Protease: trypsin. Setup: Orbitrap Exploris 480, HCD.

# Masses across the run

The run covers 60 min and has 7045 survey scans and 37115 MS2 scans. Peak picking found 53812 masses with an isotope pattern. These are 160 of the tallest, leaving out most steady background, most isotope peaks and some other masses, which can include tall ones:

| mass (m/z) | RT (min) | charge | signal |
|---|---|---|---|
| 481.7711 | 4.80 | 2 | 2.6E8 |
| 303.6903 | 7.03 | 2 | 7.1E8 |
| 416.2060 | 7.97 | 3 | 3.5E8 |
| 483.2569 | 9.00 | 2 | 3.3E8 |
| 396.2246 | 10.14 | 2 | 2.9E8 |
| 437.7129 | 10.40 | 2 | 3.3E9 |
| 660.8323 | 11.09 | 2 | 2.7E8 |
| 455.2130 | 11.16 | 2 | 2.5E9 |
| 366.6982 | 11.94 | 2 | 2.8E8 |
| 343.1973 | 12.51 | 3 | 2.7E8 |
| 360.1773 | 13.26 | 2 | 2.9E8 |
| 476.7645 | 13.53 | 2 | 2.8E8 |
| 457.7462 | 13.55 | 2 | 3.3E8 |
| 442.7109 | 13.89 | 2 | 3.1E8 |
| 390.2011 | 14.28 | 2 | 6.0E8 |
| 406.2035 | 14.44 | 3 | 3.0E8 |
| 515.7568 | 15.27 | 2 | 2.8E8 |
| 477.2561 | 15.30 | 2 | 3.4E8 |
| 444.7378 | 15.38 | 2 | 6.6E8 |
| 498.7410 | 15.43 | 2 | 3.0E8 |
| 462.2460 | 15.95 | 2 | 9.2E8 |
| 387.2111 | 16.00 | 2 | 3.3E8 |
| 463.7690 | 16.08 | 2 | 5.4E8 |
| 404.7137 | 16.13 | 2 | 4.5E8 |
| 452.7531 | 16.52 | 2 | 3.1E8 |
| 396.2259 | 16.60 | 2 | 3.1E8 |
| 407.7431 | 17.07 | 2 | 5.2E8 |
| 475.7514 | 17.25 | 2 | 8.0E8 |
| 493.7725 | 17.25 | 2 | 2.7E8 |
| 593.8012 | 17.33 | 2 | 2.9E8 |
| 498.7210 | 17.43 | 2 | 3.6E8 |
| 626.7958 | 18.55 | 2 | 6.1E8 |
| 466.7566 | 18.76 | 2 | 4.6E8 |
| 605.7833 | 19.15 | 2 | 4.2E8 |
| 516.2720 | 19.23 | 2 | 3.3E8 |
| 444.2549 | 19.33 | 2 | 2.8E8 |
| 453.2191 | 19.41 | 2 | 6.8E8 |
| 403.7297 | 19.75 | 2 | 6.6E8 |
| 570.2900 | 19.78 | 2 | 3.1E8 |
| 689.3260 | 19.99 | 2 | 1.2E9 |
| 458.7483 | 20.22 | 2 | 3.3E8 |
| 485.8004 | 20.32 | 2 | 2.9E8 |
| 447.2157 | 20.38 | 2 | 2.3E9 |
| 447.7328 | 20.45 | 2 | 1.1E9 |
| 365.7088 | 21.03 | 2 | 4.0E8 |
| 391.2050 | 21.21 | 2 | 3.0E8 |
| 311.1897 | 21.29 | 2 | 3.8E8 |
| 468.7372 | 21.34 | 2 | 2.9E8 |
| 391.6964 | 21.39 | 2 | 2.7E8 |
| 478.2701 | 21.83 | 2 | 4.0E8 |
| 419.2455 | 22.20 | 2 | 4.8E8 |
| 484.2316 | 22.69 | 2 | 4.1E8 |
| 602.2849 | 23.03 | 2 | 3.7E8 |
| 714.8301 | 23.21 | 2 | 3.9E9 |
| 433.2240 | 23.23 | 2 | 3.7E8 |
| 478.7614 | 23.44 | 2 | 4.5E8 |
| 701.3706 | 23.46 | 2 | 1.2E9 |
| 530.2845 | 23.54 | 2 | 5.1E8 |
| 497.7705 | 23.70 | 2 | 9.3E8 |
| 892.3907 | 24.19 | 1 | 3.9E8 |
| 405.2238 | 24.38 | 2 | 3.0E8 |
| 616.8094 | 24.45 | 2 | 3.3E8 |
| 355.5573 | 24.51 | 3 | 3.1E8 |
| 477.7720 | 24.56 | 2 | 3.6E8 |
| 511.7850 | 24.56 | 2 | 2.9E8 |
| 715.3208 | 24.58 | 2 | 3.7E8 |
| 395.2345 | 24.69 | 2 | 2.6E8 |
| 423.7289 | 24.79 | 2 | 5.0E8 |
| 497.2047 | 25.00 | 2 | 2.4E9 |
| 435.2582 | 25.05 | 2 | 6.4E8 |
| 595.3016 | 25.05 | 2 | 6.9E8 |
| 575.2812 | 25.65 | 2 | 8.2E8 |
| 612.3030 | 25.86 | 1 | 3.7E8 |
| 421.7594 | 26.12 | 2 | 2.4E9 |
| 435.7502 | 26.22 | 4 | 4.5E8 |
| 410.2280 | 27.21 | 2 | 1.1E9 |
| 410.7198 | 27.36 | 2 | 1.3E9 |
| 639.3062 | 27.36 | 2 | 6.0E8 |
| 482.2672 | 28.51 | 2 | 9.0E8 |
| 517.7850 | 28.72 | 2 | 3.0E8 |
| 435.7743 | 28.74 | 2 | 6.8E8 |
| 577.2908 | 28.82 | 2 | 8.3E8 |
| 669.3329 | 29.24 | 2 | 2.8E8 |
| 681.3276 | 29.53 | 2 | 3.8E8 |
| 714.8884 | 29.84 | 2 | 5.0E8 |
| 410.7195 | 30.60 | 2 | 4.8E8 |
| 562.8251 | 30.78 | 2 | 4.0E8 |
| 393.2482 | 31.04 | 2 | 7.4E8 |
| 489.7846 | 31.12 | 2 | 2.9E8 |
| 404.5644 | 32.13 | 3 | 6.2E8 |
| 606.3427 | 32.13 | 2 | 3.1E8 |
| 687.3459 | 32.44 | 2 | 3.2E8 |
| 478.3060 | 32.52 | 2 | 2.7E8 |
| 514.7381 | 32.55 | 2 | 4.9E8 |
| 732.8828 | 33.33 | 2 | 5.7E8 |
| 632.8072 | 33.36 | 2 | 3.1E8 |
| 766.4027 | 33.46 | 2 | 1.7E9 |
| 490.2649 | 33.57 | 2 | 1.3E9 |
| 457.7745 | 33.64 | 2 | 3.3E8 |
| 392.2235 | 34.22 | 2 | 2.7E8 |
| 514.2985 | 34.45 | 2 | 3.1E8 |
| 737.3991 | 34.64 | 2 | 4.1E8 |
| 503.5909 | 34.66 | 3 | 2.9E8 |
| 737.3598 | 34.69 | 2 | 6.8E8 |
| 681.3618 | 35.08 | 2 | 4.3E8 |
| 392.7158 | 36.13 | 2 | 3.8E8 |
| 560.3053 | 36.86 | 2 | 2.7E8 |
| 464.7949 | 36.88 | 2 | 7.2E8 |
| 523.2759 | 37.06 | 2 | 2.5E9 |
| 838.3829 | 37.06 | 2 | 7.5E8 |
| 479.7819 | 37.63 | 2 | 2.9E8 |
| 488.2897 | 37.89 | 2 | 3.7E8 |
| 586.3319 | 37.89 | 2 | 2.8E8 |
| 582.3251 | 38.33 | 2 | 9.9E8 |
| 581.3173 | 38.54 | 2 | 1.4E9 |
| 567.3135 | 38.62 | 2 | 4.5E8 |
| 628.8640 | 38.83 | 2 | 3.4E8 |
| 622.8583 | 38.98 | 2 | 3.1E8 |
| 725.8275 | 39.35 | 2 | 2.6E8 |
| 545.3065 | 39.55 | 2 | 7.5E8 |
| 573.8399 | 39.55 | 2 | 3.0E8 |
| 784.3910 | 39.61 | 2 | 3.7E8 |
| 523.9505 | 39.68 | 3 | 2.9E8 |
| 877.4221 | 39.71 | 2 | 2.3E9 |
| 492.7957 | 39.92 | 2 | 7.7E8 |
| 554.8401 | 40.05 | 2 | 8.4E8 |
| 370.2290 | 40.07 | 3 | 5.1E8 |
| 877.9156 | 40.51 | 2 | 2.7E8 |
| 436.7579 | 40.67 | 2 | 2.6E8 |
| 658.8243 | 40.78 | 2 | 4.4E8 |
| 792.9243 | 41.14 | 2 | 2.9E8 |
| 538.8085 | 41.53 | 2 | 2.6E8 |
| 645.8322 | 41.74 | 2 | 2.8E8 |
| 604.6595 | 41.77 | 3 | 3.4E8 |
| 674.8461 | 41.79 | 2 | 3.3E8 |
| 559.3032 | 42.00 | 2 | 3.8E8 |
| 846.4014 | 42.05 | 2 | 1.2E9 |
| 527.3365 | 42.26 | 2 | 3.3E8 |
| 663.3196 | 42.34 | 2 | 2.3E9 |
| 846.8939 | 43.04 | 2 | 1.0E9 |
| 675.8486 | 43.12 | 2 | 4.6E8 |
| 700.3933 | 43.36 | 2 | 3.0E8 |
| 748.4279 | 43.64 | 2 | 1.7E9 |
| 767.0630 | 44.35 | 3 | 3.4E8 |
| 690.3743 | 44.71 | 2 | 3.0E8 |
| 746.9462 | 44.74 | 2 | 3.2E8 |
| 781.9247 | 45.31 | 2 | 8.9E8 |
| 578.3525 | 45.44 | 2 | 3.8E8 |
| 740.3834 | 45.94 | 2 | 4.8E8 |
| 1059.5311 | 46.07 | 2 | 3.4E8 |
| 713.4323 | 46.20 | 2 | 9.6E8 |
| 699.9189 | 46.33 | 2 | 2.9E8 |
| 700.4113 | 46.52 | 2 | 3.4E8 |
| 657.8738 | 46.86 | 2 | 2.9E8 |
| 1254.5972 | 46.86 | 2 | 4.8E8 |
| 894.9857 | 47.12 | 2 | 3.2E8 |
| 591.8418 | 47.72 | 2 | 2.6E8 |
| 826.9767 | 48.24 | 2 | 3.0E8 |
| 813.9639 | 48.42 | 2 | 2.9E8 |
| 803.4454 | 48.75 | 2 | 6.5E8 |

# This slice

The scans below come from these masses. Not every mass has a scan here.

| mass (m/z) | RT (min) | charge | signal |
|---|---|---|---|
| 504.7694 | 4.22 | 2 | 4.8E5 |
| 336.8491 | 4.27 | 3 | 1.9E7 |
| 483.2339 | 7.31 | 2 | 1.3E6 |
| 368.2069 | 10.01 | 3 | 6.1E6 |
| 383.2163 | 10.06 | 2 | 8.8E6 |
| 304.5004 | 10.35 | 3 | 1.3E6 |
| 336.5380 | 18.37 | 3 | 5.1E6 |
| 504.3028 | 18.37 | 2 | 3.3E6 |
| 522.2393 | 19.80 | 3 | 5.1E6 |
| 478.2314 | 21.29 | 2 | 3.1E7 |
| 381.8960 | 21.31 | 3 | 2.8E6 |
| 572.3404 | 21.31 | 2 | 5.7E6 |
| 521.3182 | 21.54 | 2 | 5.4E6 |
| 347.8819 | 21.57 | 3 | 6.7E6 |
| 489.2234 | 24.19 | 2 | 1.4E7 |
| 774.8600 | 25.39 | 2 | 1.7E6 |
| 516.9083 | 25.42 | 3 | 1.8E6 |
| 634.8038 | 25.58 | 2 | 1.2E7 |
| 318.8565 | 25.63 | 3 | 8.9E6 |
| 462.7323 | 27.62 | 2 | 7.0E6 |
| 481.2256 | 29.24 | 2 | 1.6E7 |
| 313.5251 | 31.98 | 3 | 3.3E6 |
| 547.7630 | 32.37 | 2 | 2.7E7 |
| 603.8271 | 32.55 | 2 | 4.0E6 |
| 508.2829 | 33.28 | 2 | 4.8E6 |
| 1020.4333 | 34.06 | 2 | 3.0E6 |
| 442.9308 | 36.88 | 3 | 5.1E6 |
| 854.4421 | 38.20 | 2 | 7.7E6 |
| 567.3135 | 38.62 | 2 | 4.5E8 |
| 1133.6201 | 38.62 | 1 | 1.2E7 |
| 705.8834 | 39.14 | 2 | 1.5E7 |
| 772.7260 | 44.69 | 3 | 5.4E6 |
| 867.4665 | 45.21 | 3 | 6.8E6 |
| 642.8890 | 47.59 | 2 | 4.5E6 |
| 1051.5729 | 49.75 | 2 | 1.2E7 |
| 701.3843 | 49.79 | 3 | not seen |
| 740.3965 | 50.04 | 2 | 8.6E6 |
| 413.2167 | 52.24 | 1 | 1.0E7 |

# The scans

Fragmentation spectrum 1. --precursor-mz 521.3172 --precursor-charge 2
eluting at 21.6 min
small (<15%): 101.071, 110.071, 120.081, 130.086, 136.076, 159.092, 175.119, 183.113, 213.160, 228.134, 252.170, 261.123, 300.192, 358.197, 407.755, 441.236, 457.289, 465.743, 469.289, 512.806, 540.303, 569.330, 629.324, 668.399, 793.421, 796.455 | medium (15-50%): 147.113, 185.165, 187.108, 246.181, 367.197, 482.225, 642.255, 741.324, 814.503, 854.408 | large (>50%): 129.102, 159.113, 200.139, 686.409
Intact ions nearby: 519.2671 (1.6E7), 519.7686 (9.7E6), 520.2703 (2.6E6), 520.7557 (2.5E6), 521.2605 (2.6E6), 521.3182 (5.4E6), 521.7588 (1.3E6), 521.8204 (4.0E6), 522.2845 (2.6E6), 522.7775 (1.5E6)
Top candidate: NIKPTLEVK (0.99)
Fragment annotation:
y1-H2O: 129.102
y1-NH3: 130.086
y1: 147.113
a2: 200.139
b2: 228.134
y2: 246.181
y3-NH3: 358.197
y7++: 407.755
int PTLE: 441.236
precursor-NH3++: 512.806
int PTLEV: 540.303
y6-H2O: 668.399
y6: 686.409
b7: 796.455
y7: 814.503

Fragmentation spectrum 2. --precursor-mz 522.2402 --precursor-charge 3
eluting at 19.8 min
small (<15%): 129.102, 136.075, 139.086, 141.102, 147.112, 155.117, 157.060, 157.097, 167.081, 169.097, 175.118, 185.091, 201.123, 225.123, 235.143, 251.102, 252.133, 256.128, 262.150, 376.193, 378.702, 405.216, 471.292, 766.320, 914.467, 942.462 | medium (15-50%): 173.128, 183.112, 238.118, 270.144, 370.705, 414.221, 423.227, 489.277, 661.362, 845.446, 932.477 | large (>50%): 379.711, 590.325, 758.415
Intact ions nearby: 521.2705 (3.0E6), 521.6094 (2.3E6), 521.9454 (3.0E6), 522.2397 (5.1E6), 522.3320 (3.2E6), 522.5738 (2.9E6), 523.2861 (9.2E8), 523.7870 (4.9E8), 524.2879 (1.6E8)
Top candidate: STM[Oxidation]DHYAASNPLNK (0.60)
Fragment annotation:
y1-H2O: 129.102
immonium Y: 136.075
y1: 147.112
y4: 471.292

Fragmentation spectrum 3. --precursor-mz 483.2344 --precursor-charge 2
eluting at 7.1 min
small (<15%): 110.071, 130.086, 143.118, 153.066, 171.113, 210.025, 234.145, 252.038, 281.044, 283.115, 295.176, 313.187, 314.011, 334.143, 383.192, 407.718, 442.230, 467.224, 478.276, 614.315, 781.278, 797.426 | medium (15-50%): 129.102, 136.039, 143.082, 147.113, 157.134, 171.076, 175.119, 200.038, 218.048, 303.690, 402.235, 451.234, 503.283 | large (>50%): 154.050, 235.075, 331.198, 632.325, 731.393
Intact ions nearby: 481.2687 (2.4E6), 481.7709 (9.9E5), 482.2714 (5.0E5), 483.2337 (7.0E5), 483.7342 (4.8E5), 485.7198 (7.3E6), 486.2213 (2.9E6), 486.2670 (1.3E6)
Top candidate: SM[Oxidation]VETAPSK (0.99)
Fragment annotation:
y1-H2O: 129.102
y1-NH3: 130.086
y1: 147.113
b2-CH4SO: 171.076
y2: 234.145
b2: 235.075
y3-H2O: 313.187
y3: 331.198
b3: 334.143
y4: 402.235
precursor-CH4SO++: 451.234
y5: 503.283
y6-H2O: 614.315
y6: 632.325
y7: 731.393

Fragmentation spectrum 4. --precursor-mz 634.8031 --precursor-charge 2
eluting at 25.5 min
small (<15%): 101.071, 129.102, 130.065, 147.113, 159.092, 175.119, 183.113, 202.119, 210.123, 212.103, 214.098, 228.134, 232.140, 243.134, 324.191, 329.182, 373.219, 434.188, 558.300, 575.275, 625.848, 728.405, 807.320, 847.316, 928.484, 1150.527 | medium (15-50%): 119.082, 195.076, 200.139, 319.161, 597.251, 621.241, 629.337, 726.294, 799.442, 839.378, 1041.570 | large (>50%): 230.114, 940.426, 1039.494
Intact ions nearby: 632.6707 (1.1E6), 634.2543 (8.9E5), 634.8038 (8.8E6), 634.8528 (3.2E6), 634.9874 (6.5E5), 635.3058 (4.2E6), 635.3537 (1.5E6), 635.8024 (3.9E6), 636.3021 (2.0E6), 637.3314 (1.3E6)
Top candidate: TQVTIEYDGDK (0.99)
Fragment annotation:
immonium Q: 101.071
y1-H2O: 129.102
y1: 147.113
int QV-CO: 200.139
a2: 202.119
b2-H2O: 212.103
int QV: 228.134
b2: 230.114
int IE: 243.134
y3: 319.161
b3: 329.182
y4: 434.188
y10-H2O++: 575.275
y5: 597.251
y6: 726.294
y7: 839.378
y8: 940.426
y9: 1039.494
y10-NH3: 1150.527

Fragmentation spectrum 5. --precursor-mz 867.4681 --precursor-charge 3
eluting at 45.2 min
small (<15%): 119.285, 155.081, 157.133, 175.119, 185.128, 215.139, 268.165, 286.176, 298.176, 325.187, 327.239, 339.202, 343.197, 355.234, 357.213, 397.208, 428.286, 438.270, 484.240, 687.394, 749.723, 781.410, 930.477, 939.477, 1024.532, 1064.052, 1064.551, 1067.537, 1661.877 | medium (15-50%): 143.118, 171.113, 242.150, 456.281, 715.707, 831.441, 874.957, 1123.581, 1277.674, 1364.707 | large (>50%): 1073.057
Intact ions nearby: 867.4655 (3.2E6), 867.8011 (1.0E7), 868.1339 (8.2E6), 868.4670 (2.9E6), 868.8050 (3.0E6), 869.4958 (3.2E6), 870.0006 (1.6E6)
Top candidate: AVALTPGLESPTVSPLHNEGWVAVR (0.99)
Fragment annotation:
a2: 143.118
int PG: 155.081
int AL-CO: 157.133
b2: 171.113
y1: 175.119
int AL: 185.128
int LT: 215.139
b3: 242.150
int PGL: 268.165
int ALT: 286.176
int PTV: 298.176
a4: 327.239
b4: 355.234
int PGLE: 397.208
a5: 428.286
b5-H2O: 438.270
b5: 456.281
int PGLES: 484.240
y6: 687.394
y15++: 831.441
y16++: 874.957
y8: 930.477
y17++: 939.477
y19++: 1024.532
y20-H2O++: 1064.052
y20-NH3++: 1064.551
y9: 1067.537
y20++: 1073.057
y21++: 1123.581
y11: 1277.674
y12: 1364.707
y15: 1661.877

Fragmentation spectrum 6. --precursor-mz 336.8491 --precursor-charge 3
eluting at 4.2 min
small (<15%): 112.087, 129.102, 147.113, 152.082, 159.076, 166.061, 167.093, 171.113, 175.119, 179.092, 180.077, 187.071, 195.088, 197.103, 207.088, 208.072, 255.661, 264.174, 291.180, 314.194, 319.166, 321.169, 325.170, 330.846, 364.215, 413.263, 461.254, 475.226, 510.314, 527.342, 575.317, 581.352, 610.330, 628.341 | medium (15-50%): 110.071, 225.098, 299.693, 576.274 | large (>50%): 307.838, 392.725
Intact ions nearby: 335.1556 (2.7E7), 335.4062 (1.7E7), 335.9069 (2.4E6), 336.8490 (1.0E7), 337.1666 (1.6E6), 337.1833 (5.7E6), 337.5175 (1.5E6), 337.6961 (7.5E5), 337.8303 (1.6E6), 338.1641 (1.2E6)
Top candidate: SHGEAPVRR (0.99)
Fragment annotation:
immonium H: 110.071
immonium R-NH3: 112.087
int GE-CO: 159.076
int HG-CO: 167.093
y1: 175.119
int GE: 187.071
int HG: 195.088
a2: 197.103
b2-H2O: 207.088
b2: 225.098
y4-NH3++: 255.661
y4++: 264.174
y5-NH3++: 291.180
y5++: 299.693
y8+++: 307.838
y2-NH3: 314.194
precursor-H2O+++: 330.846
y6++: 364.215
y7++: 392.725
y3-NH3: 413.263
y8++: 461.254
y4-NH3: 510.314
y4: 527.342
y5-NH3: 581.352

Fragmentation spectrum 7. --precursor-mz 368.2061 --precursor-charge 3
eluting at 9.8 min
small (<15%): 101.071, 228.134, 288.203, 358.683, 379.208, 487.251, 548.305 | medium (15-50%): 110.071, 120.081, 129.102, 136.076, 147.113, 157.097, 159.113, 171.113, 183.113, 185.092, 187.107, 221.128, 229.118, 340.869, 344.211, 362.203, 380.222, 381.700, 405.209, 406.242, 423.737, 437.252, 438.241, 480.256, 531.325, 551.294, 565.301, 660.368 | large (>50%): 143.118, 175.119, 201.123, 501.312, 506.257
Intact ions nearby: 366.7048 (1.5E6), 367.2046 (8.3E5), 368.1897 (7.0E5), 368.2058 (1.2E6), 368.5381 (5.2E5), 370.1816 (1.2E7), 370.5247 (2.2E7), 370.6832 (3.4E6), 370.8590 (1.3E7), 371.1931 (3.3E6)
Top candidate: QVLNM[Oxidation]PTKR (0.99)
Fragment annotation:
a1: 101.071
y1: 175.119
b2: 228.134
precursor-H2O+++: 362.203
y6++: 381.700
y7-CH4SO++: 406.242
b4-H2O: 437.252
y7++: 438.241
y4: 501.312

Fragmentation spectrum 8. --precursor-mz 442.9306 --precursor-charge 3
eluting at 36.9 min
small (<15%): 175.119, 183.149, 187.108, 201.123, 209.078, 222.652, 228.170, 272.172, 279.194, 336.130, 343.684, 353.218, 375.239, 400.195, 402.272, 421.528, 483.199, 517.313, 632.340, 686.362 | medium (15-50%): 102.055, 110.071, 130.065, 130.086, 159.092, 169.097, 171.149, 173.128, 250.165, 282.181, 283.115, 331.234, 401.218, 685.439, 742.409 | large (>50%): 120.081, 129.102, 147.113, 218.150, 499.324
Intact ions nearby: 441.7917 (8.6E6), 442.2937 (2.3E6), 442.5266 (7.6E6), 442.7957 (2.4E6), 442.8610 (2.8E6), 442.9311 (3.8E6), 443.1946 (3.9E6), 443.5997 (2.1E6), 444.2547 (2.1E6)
Top candidate: VKFPINEPAIAK (0.80); alternatively VKFPLNEPAIAK (0.20)
Fragment annotation for the first candidate:
immonium E: 102.055
immonium F: 120.081
y1-H2O: 129.102
y1-NH3: 130.086
y1: 147.113
int PA: 169.097
y2-NH3: 201.123
y2: 218.150
b2: 228.170
y5++: 250.165
int PAI: 282.181
y3: 331.234
int PAIA: 353.218
b3: 375.239
y4: 402.272
y5: 499.324
y7: 742.409

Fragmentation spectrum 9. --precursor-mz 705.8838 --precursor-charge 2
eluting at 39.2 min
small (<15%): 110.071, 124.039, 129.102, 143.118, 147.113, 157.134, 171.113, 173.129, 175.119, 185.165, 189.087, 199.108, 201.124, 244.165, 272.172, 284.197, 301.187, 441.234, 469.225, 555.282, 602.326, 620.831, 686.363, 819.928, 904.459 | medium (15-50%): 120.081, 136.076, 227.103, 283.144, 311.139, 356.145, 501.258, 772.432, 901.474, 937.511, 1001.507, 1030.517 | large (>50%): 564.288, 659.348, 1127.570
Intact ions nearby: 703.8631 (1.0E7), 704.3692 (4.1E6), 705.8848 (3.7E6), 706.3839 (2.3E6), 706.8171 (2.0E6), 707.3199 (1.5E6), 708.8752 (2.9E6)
Top candidate: LGLPEEIGGTTAPR (0.99)
Fragment annotation:
a2: 143.118
b2: 171.113
y1: 175.119
int PE-CO: 199.108
int PE: 227.103
y2: 272.172
b3: 284.197
int PEE: 356.145
y11-H2O++: 555.282
y11++: 564.288
y6: 602.326
y12++: 620.831
y7: 659.348
y8: 772.432
y9: 901.474
y10: 1030.517
y11: 1127.570

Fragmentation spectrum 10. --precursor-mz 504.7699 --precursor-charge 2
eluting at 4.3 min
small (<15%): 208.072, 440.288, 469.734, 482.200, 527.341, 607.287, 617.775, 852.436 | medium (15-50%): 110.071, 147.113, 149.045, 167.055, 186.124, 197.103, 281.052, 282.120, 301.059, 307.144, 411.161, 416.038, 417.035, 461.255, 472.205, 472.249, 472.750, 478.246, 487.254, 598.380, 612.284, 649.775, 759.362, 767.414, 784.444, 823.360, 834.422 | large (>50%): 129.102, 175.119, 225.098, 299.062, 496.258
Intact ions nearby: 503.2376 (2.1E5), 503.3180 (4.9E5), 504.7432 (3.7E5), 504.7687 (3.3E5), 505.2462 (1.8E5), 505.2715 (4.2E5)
The same neutral mass as scan 6, at another charge and at about the same time. Shared peaks include scan 6's b2, y1, y4 and y8++.
Top candidate: SHGEAPVRR (0.99)
Fragment annotation:
immonium H: 110.071
y1: 175.119
a2: 197.103
b2: 225.098
b3: 282.120
b4: 411.161
y8++: 461.255
b5: 482.200
precursor-NH3++: 496.258
y4: 527.341
y5: 598.380
y7-NH3: 767.414
y7: 784.444
b8: 834.422

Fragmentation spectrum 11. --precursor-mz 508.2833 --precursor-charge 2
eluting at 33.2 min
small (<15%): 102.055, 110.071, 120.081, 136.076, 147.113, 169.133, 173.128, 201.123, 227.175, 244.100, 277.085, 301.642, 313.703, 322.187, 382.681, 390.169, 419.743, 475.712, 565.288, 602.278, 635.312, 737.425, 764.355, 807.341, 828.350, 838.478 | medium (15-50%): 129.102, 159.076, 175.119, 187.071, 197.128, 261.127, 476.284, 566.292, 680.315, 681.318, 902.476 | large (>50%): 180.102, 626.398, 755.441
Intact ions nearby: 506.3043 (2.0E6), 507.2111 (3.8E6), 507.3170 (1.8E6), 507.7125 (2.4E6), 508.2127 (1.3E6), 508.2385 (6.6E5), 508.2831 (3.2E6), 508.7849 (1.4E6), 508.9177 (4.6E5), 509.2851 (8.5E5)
Top candidate: IM[Oxidation]EPQLLR (0.99)
Fragment annotation:
immonium E: 102.055
y1: 175.119
b2-CH4SO: 197.128
b2: 261.127
y5++: 313.703
b3: 390.169
precursor-CH4SO++: 476.284
y5: 626.398
y6-H2O: 737.425
y6: 755.441
y7-CH4SO: 838.478
y7: 902.476

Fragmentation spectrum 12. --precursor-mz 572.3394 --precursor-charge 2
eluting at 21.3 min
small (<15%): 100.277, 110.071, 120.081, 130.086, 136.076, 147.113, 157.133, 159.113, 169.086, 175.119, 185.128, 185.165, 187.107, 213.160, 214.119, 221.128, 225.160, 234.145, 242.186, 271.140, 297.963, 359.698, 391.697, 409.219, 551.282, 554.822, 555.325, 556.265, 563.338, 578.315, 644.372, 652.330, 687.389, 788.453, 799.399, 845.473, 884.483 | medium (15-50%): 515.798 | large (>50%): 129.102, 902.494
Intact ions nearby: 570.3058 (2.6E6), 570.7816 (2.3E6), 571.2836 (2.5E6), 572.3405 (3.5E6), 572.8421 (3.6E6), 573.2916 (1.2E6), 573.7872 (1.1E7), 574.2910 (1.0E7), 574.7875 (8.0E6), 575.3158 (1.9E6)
Top candidate: LKGGPLGSSLSK (0.99)
Fragment annotation:
y1-H2O: 129.102
y1-NH3: 130.086
y1: 147.113
b2-NH3: 225.160
y2: 234.145
b2: 242.186
y11++: 515.798
precursor-H2O++: 563.338
y6: 578.315
y8: 788.453
y9: 845.473
y10-H2O: 884.483
y10: 902.494

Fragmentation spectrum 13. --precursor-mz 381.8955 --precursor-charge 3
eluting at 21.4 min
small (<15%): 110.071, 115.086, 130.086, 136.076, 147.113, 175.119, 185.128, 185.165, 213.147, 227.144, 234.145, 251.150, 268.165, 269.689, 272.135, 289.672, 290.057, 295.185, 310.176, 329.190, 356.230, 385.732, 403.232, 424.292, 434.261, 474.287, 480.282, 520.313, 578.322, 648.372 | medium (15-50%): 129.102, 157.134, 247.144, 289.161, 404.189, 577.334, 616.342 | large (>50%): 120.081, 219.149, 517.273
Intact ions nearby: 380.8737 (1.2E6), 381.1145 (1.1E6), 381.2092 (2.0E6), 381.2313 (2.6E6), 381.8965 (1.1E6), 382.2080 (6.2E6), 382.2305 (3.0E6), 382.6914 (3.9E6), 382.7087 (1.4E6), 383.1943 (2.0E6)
Top candidate: LKGGPLGSSLSK (0.90)
Fragment annotation:
y1-H2O: 129.102
y1-NH3: 130.086
y1: 147.113
b5++: 227.144
y2: 234.145
b4: 356.230
y4: 434.261

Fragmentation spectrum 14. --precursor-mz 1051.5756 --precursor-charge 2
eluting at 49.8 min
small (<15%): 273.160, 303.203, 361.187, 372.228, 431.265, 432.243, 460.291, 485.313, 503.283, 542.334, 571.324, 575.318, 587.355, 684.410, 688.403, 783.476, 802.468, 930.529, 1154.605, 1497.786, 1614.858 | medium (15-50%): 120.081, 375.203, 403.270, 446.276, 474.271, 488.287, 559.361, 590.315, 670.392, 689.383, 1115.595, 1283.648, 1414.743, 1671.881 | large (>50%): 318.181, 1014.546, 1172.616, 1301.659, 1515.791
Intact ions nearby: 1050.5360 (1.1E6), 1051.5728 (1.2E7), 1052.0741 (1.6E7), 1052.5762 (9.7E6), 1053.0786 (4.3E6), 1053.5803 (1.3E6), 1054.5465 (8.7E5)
Top candidate: IGFIGVTLEGTPDIVSAEGVK (0.99)
Fragment annotation:
immonium F: 120.081
y3: 303.203
b3: 318.181
int GFIG: 375.203
a4: 403.270
b4: 431.265
y4: 432.243
a5: 460.291
b5: 488.287
y5: 503.283
a6: 559.361
b6: 587.355
y6: 590.315
b7-H2O: 670.392
b7: 688.403
y7: 689.383
b8-H2O: 783.476
y8: 802.468
b9: 930.529
y10: 1014.546
y11: 1115.595
y12-H2O: 1154.605
y12: 1172.616
y13-H2O: 1283.648
y13: 1301.659
y14: 1414.743
y15-H2O: 1497.786
y15: 1515.791
y16: 1614.858
y17: 1671.881

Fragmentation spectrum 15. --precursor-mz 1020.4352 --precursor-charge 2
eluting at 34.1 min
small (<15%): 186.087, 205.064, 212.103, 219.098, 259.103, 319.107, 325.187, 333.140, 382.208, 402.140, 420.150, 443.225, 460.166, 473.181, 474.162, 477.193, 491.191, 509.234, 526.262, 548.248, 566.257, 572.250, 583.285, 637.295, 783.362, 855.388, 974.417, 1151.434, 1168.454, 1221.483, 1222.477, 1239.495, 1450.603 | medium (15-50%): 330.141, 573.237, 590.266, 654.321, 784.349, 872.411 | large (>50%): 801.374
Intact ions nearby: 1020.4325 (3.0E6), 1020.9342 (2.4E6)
Top candidate: GM[Oxidation]NTAVGDEGGYAPNLGSNAE (0.99)
Fragment annotation:
int NA: 186.087
b2: 205.064
int PN: 212.103
y2: 219.098
int GSN: 259.103
b3: 319.107
int PNL: 325.187
int GSNA: 330.141
y3: 333.140
int PNLG: 382.208
b4-H2O: 402.140
b4: 420.150
y5-NH3: 460.166
b5-H2O: 473.181
b5-NH3: 474.162
y5: 477.193
b5: 491.191
b6-CH4SO: 526.262
b6-H2O: 572.250
b6-NH3: 573.237
b7-CH4SO: 583.285
b6: 590.266
y8-H2O: 783.362
y8-NH3: 784.349
y8: 801.374
y9-NH3: 855.388
y9: 872.411
b12-NH3: 1151.434
b12: 1168.454
b13-H2O: 1221.483
b13-NH3: 1222.477
b13: 1239.495
b15: 1450.603

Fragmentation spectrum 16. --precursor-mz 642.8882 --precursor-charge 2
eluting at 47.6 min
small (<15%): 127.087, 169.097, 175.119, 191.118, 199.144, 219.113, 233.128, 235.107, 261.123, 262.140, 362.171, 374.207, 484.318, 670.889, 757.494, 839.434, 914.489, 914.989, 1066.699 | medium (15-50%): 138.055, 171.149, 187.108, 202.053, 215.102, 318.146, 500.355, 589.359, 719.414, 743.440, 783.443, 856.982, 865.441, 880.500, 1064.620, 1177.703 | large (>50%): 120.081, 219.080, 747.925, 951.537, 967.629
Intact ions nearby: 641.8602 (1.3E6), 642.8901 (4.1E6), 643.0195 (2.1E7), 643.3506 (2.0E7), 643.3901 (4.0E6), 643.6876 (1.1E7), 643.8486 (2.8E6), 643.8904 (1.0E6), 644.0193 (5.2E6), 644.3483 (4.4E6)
Top candidate: AM[Oxidation]VPLSGIVLLR (0.85)
Fragment annotation:
y1: 175.119
b2: 219.080
b3: 318.146
y9++: 484.318
y4: 500.355
y7: 757.494
y9: 967.629
y10: 1066.699

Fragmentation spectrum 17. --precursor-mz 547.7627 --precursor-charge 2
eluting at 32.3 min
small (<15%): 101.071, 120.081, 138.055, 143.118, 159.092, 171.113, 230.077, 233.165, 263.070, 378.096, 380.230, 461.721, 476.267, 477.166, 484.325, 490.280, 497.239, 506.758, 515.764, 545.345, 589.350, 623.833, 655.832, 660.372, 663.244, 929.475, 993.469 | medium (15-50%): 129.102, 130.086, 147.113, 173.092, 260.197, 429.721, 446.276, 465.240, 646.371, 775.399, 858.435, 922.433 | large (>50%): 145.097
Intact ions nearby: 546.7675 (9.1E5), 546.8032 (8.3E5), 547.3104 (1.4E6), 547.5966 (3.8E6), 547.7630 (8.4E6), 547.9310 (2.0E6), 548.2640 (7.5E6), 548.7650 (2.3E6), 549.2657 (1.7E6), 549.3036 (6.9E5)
Top candidate: TAM[Oxidation]DDVWLK (0.99)
Fragment annotation:
y1-H2O: 129.102
y1-NH3: 130.086
a2: 145.097
y1: 147.113
immonium W: 159.092
b2: 173.092
y2: 260.197
int M[Oxidation]D: 263.070
int M[Oxidation]DD: 378.096
y7-CH4SO++: 429.721
y3: 446.276
y7++: 461.721
y8-CH4SO++: 465.240
int M[Oxidation]DDV: 477.166
y8++: 497.239
precursor-CH4SO++: 515.764
y4: 545.345
y5: 660.372
y6: 775.399
y7-CH4SO: 858.435
y7: 922.433
y8-CH4SO: 929.475
y8: 993.469

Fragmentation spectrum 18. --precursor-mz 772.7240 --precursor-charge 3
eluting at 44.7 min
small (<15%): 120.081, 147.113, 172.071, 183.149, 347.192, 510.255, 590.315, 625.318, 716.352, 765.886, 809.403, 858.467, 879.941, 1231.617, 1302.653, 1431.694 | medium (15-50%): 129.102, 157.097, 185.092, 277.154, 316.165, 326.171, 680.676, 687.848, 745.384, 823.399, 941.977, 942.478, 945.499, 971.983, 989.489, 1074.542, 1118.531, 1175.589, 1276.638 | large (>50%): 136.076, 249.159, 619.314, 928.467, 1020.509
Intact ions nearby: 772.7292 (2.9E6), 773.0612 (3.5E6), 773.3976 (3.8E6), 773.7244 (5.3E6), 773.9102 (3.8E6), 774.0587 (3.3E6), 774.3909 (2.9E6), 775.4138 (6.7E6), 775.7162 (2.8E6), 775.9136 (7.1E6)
Top candidate: YLPSPLDVEAIEGQDVKDAEK (0.99)
Fragment annotation:
y1-H2O: 129.102
immonium Y: 136.076
y1: 147.113
int PS-CO: 157.097
int PS: 185.092
a2: 249.159
b2: 277.154
int PLD: 326.171
y3: 347.192
int PSPLD: 510.255
y5: 590.315
int PLDVEA: 625.318
y19+++: 680.676
y13++: 716.352
y14++: 765.886
y15++: 823.399
y16++: 879.941
y17++: 928.467
y18++: 971.983
y9: 989.489
y19++: 1020.509
y10: 1118.531
y11: 1231.617
y12: 1302.653
y13: 1431.694

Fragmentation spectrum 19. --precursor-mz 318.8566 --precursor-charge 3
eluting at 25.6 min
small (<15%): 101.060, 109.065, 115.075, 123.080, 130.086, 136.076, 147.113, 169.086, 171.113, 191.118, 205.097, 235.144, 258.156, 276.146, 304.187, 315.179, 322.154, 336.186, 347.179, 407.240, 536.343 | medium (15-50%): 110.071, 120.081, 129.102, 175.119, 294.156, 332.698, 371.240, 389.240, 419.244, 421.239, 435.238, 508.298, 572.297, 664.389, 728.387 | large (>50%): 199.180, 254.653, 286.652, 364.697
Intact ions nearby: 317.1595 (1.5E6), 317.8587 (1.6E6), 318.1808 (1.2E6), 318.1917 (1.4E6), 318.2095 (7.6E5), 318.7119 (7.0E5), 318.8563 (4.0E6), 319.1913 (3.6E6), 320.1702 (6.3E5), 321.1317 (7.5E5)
Top candidate: IIGVHLM[Oxidation]R (0.99)
Fragment annotation:
immonium H: 110.071
int IG: 171.113
y1: 175.119
a2: 199.180
y4-CH4SO++: 254.653
y2-CH4SO: 258.156
y4++: 286.652
int GVH: 294.156
y5-CH4SO++: 304.187
y2: 322.154
y6-CH4SO++: 332.698
y5++: 336.186
y6++: 364.697
y3-CH4SO: 371.240
y7-CH4SO++: 389.240
int IGVH: 407.240
y7++: 421.239
y3: 435.238
y4-CH4SO: 508.298
y4: 572.297
y6-CH4SO: 664.389
y6: 728.387

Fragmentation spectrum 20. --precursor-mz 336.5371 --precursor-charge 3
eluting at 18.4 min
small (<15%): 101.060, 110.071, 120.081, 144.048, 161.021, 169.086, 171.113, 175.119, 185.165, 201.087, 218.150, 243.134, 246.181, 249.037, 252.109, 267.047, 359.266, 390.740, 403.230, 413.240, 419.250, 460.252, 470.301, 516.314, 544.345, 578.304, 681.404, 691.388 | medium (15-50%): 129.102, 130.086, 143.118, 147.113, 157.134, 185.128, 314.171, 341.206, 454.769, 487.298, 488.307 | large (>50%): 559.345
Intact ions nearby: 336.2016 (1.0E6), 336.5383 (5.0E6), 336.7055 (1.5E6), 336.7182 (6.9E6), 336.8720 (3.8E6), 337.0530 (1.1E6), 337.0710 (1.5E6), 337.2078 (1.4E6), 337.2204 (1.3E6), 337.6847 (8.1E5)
Top candidate: VAGVHNVLAK (0.99)
Fragment annotation:
immonium H: 110.071
y1-H2O: 129.102
y1-NH3: 130.086
a2: 143.118
y1: 147.113
b2: 171.113
y2: 218.150
y6++: 341.206
y7++: 390.740
y8++: 419.250
y9++: 454.769
y5: 544.345
b6: 578.304
y6: 681.404

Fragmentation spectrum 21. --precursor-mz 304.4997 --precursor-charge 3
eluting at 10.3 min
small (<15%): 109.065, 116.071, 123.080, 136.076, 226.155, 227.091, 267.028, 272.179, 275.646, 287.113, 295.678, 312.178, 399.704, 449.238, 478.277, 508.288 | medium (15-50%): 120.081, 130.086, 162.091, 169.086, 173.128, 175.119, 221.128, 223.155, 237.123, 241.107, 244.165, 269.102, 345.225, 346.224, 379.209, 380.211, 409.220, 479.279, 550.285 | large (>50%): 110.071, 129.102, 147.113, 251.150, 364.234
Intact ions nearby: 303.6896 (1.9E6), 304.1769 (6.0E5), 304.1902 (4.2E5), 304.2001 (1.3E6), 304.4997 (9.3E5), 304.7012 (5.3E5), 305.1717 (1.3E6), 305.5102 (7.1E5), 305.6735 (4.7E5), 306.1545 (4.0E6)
Top candidate: LTFTHHR (0.99)
Fragment annotation:
immonium H: 110.071
immonium F: 120.081
y1: 175.119
y4++: 275.646
y2: 312.178
y6++: 399.704
y3: 449.238
y4: 550.285

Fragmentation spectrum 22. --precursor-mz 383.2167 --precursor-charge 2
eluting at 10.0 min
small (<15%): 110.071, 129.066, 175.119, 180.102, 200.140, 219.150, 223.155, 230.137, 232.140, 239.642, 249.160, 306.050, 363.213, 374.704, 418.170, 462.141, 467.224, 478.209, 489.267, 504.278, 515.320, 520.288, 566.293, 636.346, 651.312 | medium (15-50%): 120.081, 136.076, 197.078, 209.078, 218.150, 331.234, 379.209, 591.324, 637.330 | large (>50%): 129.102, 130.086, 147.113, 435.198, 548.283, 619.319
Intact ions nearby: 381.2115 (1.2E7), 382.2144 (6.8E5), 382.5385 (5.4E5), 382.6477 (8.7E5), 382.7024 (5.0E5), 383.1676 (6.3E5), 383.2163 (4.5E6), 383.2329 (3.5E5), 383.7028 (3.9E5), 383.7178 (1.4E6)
Top candidate: unknown

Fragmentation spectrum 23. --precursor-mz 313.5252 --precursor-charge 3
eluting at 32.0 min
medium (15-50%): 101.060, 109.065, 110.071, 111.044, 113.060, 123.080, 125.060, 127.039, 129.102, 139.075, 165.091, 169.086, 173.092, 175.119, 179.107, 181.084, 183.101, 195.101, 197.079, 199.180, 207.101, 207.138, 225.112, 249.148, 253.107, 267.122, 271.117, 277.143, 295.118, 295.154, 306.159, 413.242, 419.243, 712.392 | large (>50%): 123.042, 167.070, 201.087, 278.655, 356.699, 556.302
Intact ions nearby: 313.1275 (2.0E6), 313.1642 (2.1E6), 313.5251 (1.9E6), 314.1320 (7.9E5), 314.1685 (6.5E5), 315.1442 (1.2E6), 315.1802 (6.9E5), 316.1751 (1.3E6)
Against scan 19, this peptide measures about 15.99 Da lighter. Shared peaks include scan 19's y1. Shifted by that mass, divided by the ion's charge: that scan's y2 to 306.159, y3 to 419.243, y4 to 556.302, y4++ to 278.655, y6 to 712.392.
Top candidate: IIGVHLMR (0.99)
Fragment annotation:
immonium H: 110.071
y1: 175.119
a2: 199.180
y4++: 278.655
y2: 306.159
y6++: 356.699
y7++: 413.242
y3: 419.243
y4: 556.302
y6: 712.392

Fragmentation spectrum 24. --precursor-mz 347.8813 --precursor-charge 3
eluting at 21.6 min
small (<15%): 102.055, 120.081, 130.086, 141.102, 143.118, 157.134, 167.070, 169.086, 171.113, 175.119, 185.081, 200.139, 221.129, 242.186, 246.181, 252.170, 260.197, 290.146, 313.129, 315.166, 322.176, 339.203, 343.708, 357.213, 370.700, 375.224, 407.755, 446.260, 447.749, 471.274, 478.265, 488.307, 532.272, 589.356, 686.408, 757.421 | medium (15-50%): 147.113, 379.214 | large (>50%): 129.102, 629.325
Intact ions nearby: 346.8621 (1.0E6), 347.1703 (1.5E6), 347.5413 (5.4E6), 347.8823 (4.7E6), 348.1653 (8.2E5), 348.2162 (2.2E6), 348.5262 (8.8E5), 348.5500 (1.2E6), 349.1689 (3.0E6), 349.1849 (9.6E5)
The same neutral mass as scan 1, in a different charge state and at about the same time. Shared peaks include that scan's y1, y2, y6 and y7++.
Top candidate: NIKPTLEVK (0.99)
Fragment annotation:
immonium E: 102.055
y1-H2O: 129.102
y1-NH3: 130.086
y1: 147.113
a2: 200.139
y2: 246.181
b3-NH3: 339.203
y6++: 343.708
y3-H2O: 357.213
y3: 375.224
y7++: 407.755
y4: 488.307
y5: 589.356
y6: 686.408

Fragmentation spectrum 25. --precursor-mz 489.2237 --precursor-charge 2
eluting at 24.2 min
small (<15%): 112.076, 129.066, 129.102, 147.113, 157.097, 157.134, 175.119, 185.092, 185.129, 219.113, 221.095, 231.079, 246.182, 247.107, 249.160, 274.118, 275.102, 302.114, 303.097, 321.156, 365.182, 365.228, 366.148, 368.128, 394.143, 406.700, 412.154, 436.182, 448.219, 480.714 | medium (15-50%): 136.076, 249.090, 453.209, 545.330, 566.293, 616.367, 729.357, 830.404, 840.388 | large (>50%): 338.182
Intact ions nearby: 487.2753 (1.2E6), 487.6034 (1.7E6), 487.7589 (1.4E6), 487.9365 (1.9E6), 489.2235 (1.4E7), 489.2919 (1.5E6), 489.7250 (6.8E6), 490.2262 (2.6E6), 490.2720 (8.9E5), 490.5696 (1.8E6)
Top candidate: M[Oxidation]TYIDYR (0.99)
Fragment annotation:
immonium Y: 136.076
y1: 175.119
b2-CH4SO: 185.092
a2: 221.095
b2-H2O: 231.079
b2: 249.090
y2-NH3: 321.156
y2: 338.182
y5++: 365.182
b3-H2O: 394.143
y6-H2O++: 406.700
b3: 412.154
y3-NH3: 436.182
y3: 453.209
precursor-NH3++: 480.714
y4: 566.293
y5: 729.357
y6: 830.404

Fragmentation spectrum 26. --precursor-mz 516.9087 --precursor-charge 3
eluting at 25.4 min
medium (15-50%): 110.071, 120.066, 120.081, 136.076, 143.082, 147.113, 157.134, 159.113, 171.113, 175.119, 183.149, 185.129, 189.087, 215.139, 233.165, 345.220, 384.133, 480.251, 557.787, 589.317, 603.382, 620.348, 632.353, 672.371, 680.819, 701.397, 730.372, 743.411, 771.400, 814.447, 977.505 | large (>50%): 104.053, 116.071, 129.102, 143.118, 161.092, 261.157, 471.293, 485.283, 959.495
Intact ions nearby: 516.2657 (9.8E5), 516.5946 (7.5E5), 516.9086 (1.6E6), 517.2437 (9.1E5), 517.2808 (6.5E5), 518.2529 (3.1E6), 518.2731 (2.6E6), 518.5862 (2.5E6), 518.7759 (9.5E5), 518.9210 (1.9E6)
Top candidate: STMDHYAASNPLNK (0.99)
Fragment annotation:
immonium M: 104.053
immonium H: 110.071
y1-H2O: 129.102
immonium Y: 136.076
int AA: 143.082
y1: 147.113
a2: 161.092
b2: 189.087
y2: 261.157
int MDH: 384.133
y4: 471.293
y9-H2O++: 480.251
y10++: 557.787
y6: 672.371
y12++: 680.819
y7: 743.411
y8: 814.447
y9-H2O: 959.495
y9: 977.505

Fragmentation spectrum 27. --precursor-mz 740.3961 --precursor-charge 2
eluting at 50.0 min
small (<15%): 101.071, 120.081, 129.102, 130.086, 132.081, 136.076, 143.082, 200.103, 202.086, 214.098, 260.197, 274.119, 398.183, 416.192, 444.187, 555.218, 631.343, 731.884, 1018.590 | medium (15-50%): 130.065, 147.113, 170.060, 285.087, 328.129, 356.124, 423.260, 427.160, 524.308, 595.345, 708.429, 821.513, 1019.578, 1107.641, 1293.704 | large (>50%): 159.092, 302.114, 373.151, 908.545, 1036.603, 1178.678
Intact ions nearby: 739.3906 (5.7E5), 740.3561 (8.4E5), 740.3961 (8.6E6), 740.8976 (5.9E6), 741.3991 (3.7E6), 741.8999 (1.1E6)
Top candidate: WDAAQSLLATYIK (0.99)
Fragment annotation:
immonium Q: 101.071
y1-H2O: 129.102
y1-NH3: 130.086
immonium Y: 136.076
int AA: 143.082
y1: 147.113
immonium W: 159.092
int AQ: 200.103
y2: 260.197
a2: 274.119
b2: 302.114
b3: 373.151
a4: 416.192
y3: 423.260
b4: 444.187
y4: 524.308
b5-NH3: 555.218
y5: 595.345
y6: 708.429
precursor-NH3++: 731.884
y7: 821.513
y8: 908.545
y9-H2O: 1018.590
y9-NH3: 1019.578
y9: 1036.603
y10: 1107.641
y11: 1178.678
y12: 1293.704

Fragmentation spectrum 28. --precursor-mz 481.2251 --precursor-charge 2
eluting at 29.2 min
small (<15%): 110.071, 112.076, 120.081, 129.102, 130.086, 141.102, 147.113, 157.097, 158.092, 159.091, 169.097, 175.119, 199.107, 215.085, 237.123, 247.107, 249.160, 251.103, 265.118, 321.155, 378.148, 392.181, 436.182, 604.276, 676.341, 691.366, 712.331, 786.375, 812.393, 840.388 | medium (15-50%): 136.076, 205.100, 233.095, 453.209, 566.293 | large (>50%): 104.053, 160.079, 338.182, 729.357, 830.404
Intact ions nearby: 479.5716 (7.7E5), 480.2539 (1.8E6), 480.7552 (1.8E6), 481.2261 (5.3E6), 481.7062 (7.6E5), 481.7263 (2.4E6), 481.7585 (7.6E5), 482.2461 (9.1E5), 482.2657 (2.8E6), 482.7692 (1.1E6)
Against scan 25, the neutral mass is about 16.00 Da lighter. Recurring here: that scan's y1, y2, y3, y4, y5 and y6. Shifted by that mass: that scan's b2 to 233.095.
Top candidate: MTYIDYR (0.99)
Fragment annotation:
immonium M: 104.053
immonium Y: 136.076
y1-NH3: 158.092
y1: 175.119
a2: 205.100
b2-H2O: 215.085
b2: 233.095
int TY-CO: 237.123
int TY-H2O: 247.107
int TY: 265.118
y2-NH3: 321.155
y2: 338.182
b3-H2O: 378.148
int YID: 392.181
y3-NH3: 436.182
y3: 453.209
y4: 566.293
y5-NH3: 712.331
y5: 729.357
y6-H2O: 812.393
y6: 830.404

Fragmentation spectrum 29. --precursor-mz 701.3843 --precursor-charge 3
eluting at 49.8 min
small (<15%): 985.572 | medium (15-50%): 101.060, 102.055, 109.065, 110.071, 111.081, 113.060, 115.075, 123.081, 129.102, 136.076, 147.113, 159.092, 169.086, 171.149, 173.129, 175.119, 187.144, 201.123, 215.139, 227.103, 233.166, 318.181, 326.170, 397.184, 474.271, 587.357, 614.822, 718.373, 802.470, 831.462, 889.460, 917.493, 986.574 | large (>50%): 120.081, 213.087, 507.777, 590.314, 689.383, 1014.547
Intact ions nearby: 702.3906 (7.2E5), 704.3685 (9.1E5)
Same neutral mass as scan 14, at another charge and at about the same time. The peaks in common include that scan's b3, b6, y6, y7, y8 and y10.
Top candidate: IGFIGVTLEGTPDIVSAEGVK (0.90)
Fragment annotation:
immonium E: 102.055
immonium F: 120.081
y1-H2O: 129.102
y1: 147.113
int VT-CO: 173.129
int TL-CO: 187.144
int VT: 201.123
int PD: 213.087
int TL: 215.139
b3: 318.181
int PDI: 326.170
y10++: 507.777
b6: 587.357
y6: 590.314
y7: 689.383
y8: 802.470
y9: 917.493
y10: 1014.547

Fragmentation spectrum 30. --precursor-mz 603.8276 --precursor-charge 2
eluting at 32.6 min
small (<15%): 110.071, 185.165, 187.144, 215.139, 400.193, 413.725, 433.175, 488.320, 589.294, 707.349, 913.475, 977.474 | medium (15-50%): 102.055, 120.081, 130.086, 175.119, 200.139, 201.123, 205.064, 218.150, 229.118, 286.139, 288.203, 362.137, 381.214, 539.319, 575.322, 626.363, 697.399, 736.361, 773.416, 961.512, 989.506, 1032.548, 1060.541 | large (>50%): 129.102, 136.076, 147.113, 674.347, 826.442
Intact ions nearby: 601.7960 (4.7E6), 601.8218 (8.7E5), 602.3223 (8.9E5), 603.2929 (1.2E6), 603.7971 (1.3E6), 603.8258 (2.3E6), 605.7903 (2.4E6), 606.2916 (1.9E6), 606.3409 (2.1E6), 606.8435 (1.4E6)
Top candidate: GRADLLAEYAK (0.99)
Fragment annotation:
immonium E: 102.055
y1-H2O: 129.102
y1-NH3: 130.086
immonium Y: 136.076
y1: 147.113
y2-H2O: 200.139
y2-NH3: 201.123
y2: 218.150
y3: 381.214
b4: 400.193
b8++: 413.725
y10++: 575.322
b6: 626.363
b7: 697.399
b8: 826.442
a9: 961.512
b9: 989.506
a10: 1032.548
b10: 1060.541
Likely interfering peptide: DLGM[Oxidation]VGAEELR [z=2] - y1 175.119, b2 229.118, b3 286.139, y2 288.203, b4 433.175, y6 674.347, y7 773.416, y9 977.474

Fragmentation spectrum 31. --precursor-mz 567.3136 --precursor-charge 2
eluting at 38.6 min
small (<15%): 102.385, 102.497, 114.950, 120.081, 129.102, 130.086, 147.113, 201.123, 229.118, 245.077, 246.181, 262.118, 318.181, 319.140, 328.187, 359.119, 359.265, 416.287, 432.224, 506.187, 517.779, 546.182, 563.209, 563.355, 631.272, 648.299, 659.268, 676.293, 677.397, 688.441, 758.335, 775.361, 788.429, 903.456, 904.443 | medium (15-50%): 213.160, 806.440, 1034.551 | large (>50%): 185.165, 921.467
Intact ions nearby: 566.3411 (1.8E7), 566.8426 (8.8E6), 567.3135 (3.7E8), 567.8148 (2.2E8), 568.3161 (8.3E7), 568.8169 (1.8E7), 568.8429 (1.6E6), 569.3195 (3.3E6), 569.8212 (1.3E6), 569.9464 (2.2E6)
Top candidate: VLDENFGIVK (0.99)
Fragment annotation:
immonium F: 120.081
y1-H2O: 129.102
y1-NH3: 130.086
y1: 147.113
a2: 185.165
int LD-CO: 201.123
b2: 213.160
int LD: 229.118
int DE: 245.077
y2: 246.181
int NF: 262.118
int FGI: 318.181
int NFG: 319.140
b3: 328.187
int DEN: 359.119
y3: 359.265
y4: 416.287
int NFGI: 432.224
int DENF: 506.187
y9++: 517.779
y5: 563.355
y6: 677.397
b7-NH3: 758.335
b7: 775.361
y7-H2O: 788.429
y7: 806.440
y8-H2O: 903.456
y8-NH3: 904.443
y8: 921.467
y9: 1034.551

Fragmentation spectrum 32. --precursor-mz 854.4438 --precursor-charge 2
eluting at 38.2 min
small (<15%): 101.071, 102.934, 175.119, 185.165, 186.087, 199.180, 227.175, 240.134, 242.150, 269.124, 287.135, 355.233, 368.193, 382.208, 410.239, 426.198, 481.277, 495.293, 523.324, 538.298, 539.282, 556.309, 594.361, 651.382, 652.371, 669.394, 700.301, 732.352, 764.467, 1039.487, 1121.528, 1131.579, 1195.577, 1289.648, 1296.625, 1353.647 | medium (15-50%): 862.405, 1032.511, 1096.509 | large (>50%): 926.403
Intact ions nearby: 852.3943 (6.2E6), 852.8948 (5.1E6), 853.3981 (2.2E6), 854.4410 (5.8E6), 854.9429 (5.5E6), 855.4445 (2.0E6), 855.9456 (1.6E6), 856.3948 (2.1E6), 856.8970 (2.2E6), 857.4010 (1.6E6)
Top candidate: ILQGTVGIPETGGM[Oxidation]YR (0.99)
Fragment annotation:
immonium Q: 101.071
y1: 175.119
int QG: 186.087
a2: 199.180
b2: 227.175
int LQ: 242.150
int QGT-H2O: 269.124
int QGT: 287.135
b3: 355.233
b5-H2O: 495.293
b6-H2O: 594.361
b7-H2O: 651.382
b7-NH3: 652.371
b7: 669.394
y6: 700.301
y14-H2O++: 732.352
b8-H2O: 764.467
y8-CH4SO: 862.405
y8: 926.403
y10-CH4SO: 1032.511
y9: 1039.487
y10: 1096.509
y11-CH4SO: 1131.579
y11: 1195.577
y13-CH4SO: 1289.648
y12: 1296.625
y13: 1353.647

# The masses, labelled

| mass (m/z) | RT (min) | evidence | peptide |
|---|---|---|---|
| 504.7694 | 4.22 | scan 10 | SHGEAPVRR |
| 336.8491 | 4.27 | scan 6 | SHGEAPVRR |
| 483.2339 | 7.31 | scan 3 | SM[Oxidation]VETAPSK |
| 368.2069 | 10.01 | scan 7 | QVLNM[Oxidation]PTKR |
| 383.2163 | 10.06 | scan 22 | not assigned |
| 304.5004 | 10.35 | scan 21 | LTFTHHR |
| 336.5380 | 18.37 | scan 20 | VAGVHNVLAK |
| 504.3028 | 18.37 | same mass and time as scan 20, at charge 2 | VAGVHNVLAK |
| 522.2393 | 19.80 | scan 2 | STM[Oxidation]DHYAASNPLNK (uncertain) |
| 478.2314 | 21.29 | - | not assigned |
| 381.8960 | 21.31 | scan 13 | LKGGPLGSSLSK |
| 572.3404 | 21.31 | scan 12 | LKGGPLGSSLSK |
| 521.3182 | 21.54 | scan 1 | NIKPTLEVK |
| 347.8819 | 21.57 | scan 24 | NIKPTLEVK |
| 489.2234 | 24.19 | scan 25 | M[Oxidation]TYIDYR |
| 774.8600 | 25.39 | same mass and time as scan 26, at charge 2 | STMDHYAASNPLNK |
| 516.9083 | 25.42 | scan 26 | STMDHYAASNPLNK |
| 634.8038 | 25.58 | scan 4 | TQVTIEYDGDK |
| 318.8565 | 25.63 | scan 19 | IIGVHLM[Oxidation]R |
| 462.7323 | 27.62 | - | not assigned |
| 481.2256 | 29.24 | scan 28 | MTYIDYR |
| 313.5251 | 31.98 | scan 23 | IIGVHLMR |
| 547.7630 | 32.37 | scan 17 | TAM[Oxidation]DDVWLK |
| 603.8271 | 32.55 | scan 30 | GRADLLAEYAK |
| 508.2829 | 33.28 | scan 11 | IM[Oxidation]EPQLLR |
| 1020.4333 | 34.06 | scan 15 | GM[Oxidation]NTAVGDEGGYAPNLGSNAE |
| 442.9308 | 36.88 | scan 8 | VKFPINEPAIAK (I or L uncertain) |
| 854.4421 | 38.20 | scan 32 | ILQGTVGIPETGGM[Oxidation]YR |
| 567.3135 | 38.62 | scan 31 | VLDENFGIVK |
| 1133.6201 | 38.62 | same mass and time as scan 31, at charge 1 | VLDENFGIVK |
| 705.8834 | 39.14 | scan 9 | LGLPEEIGGTTAPR |
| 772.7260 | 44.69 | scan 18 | YLPSPLDVEAIEGQDVKDAEK |
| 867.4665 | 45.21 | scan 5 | AVALTPGLESPTVSPLHNEGWVAVR |
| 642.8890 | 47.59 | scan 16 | AM[Oxidation]VPLSGIVLLR |
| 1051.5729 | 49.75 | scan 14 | IGFIGVTLEGTPDIVSAEGVK |
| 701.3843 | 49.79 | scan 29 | IGFIGVTLEGTPDIVSAEGVK |
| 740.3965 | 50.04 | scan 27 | WDAAQSLLATYIK |
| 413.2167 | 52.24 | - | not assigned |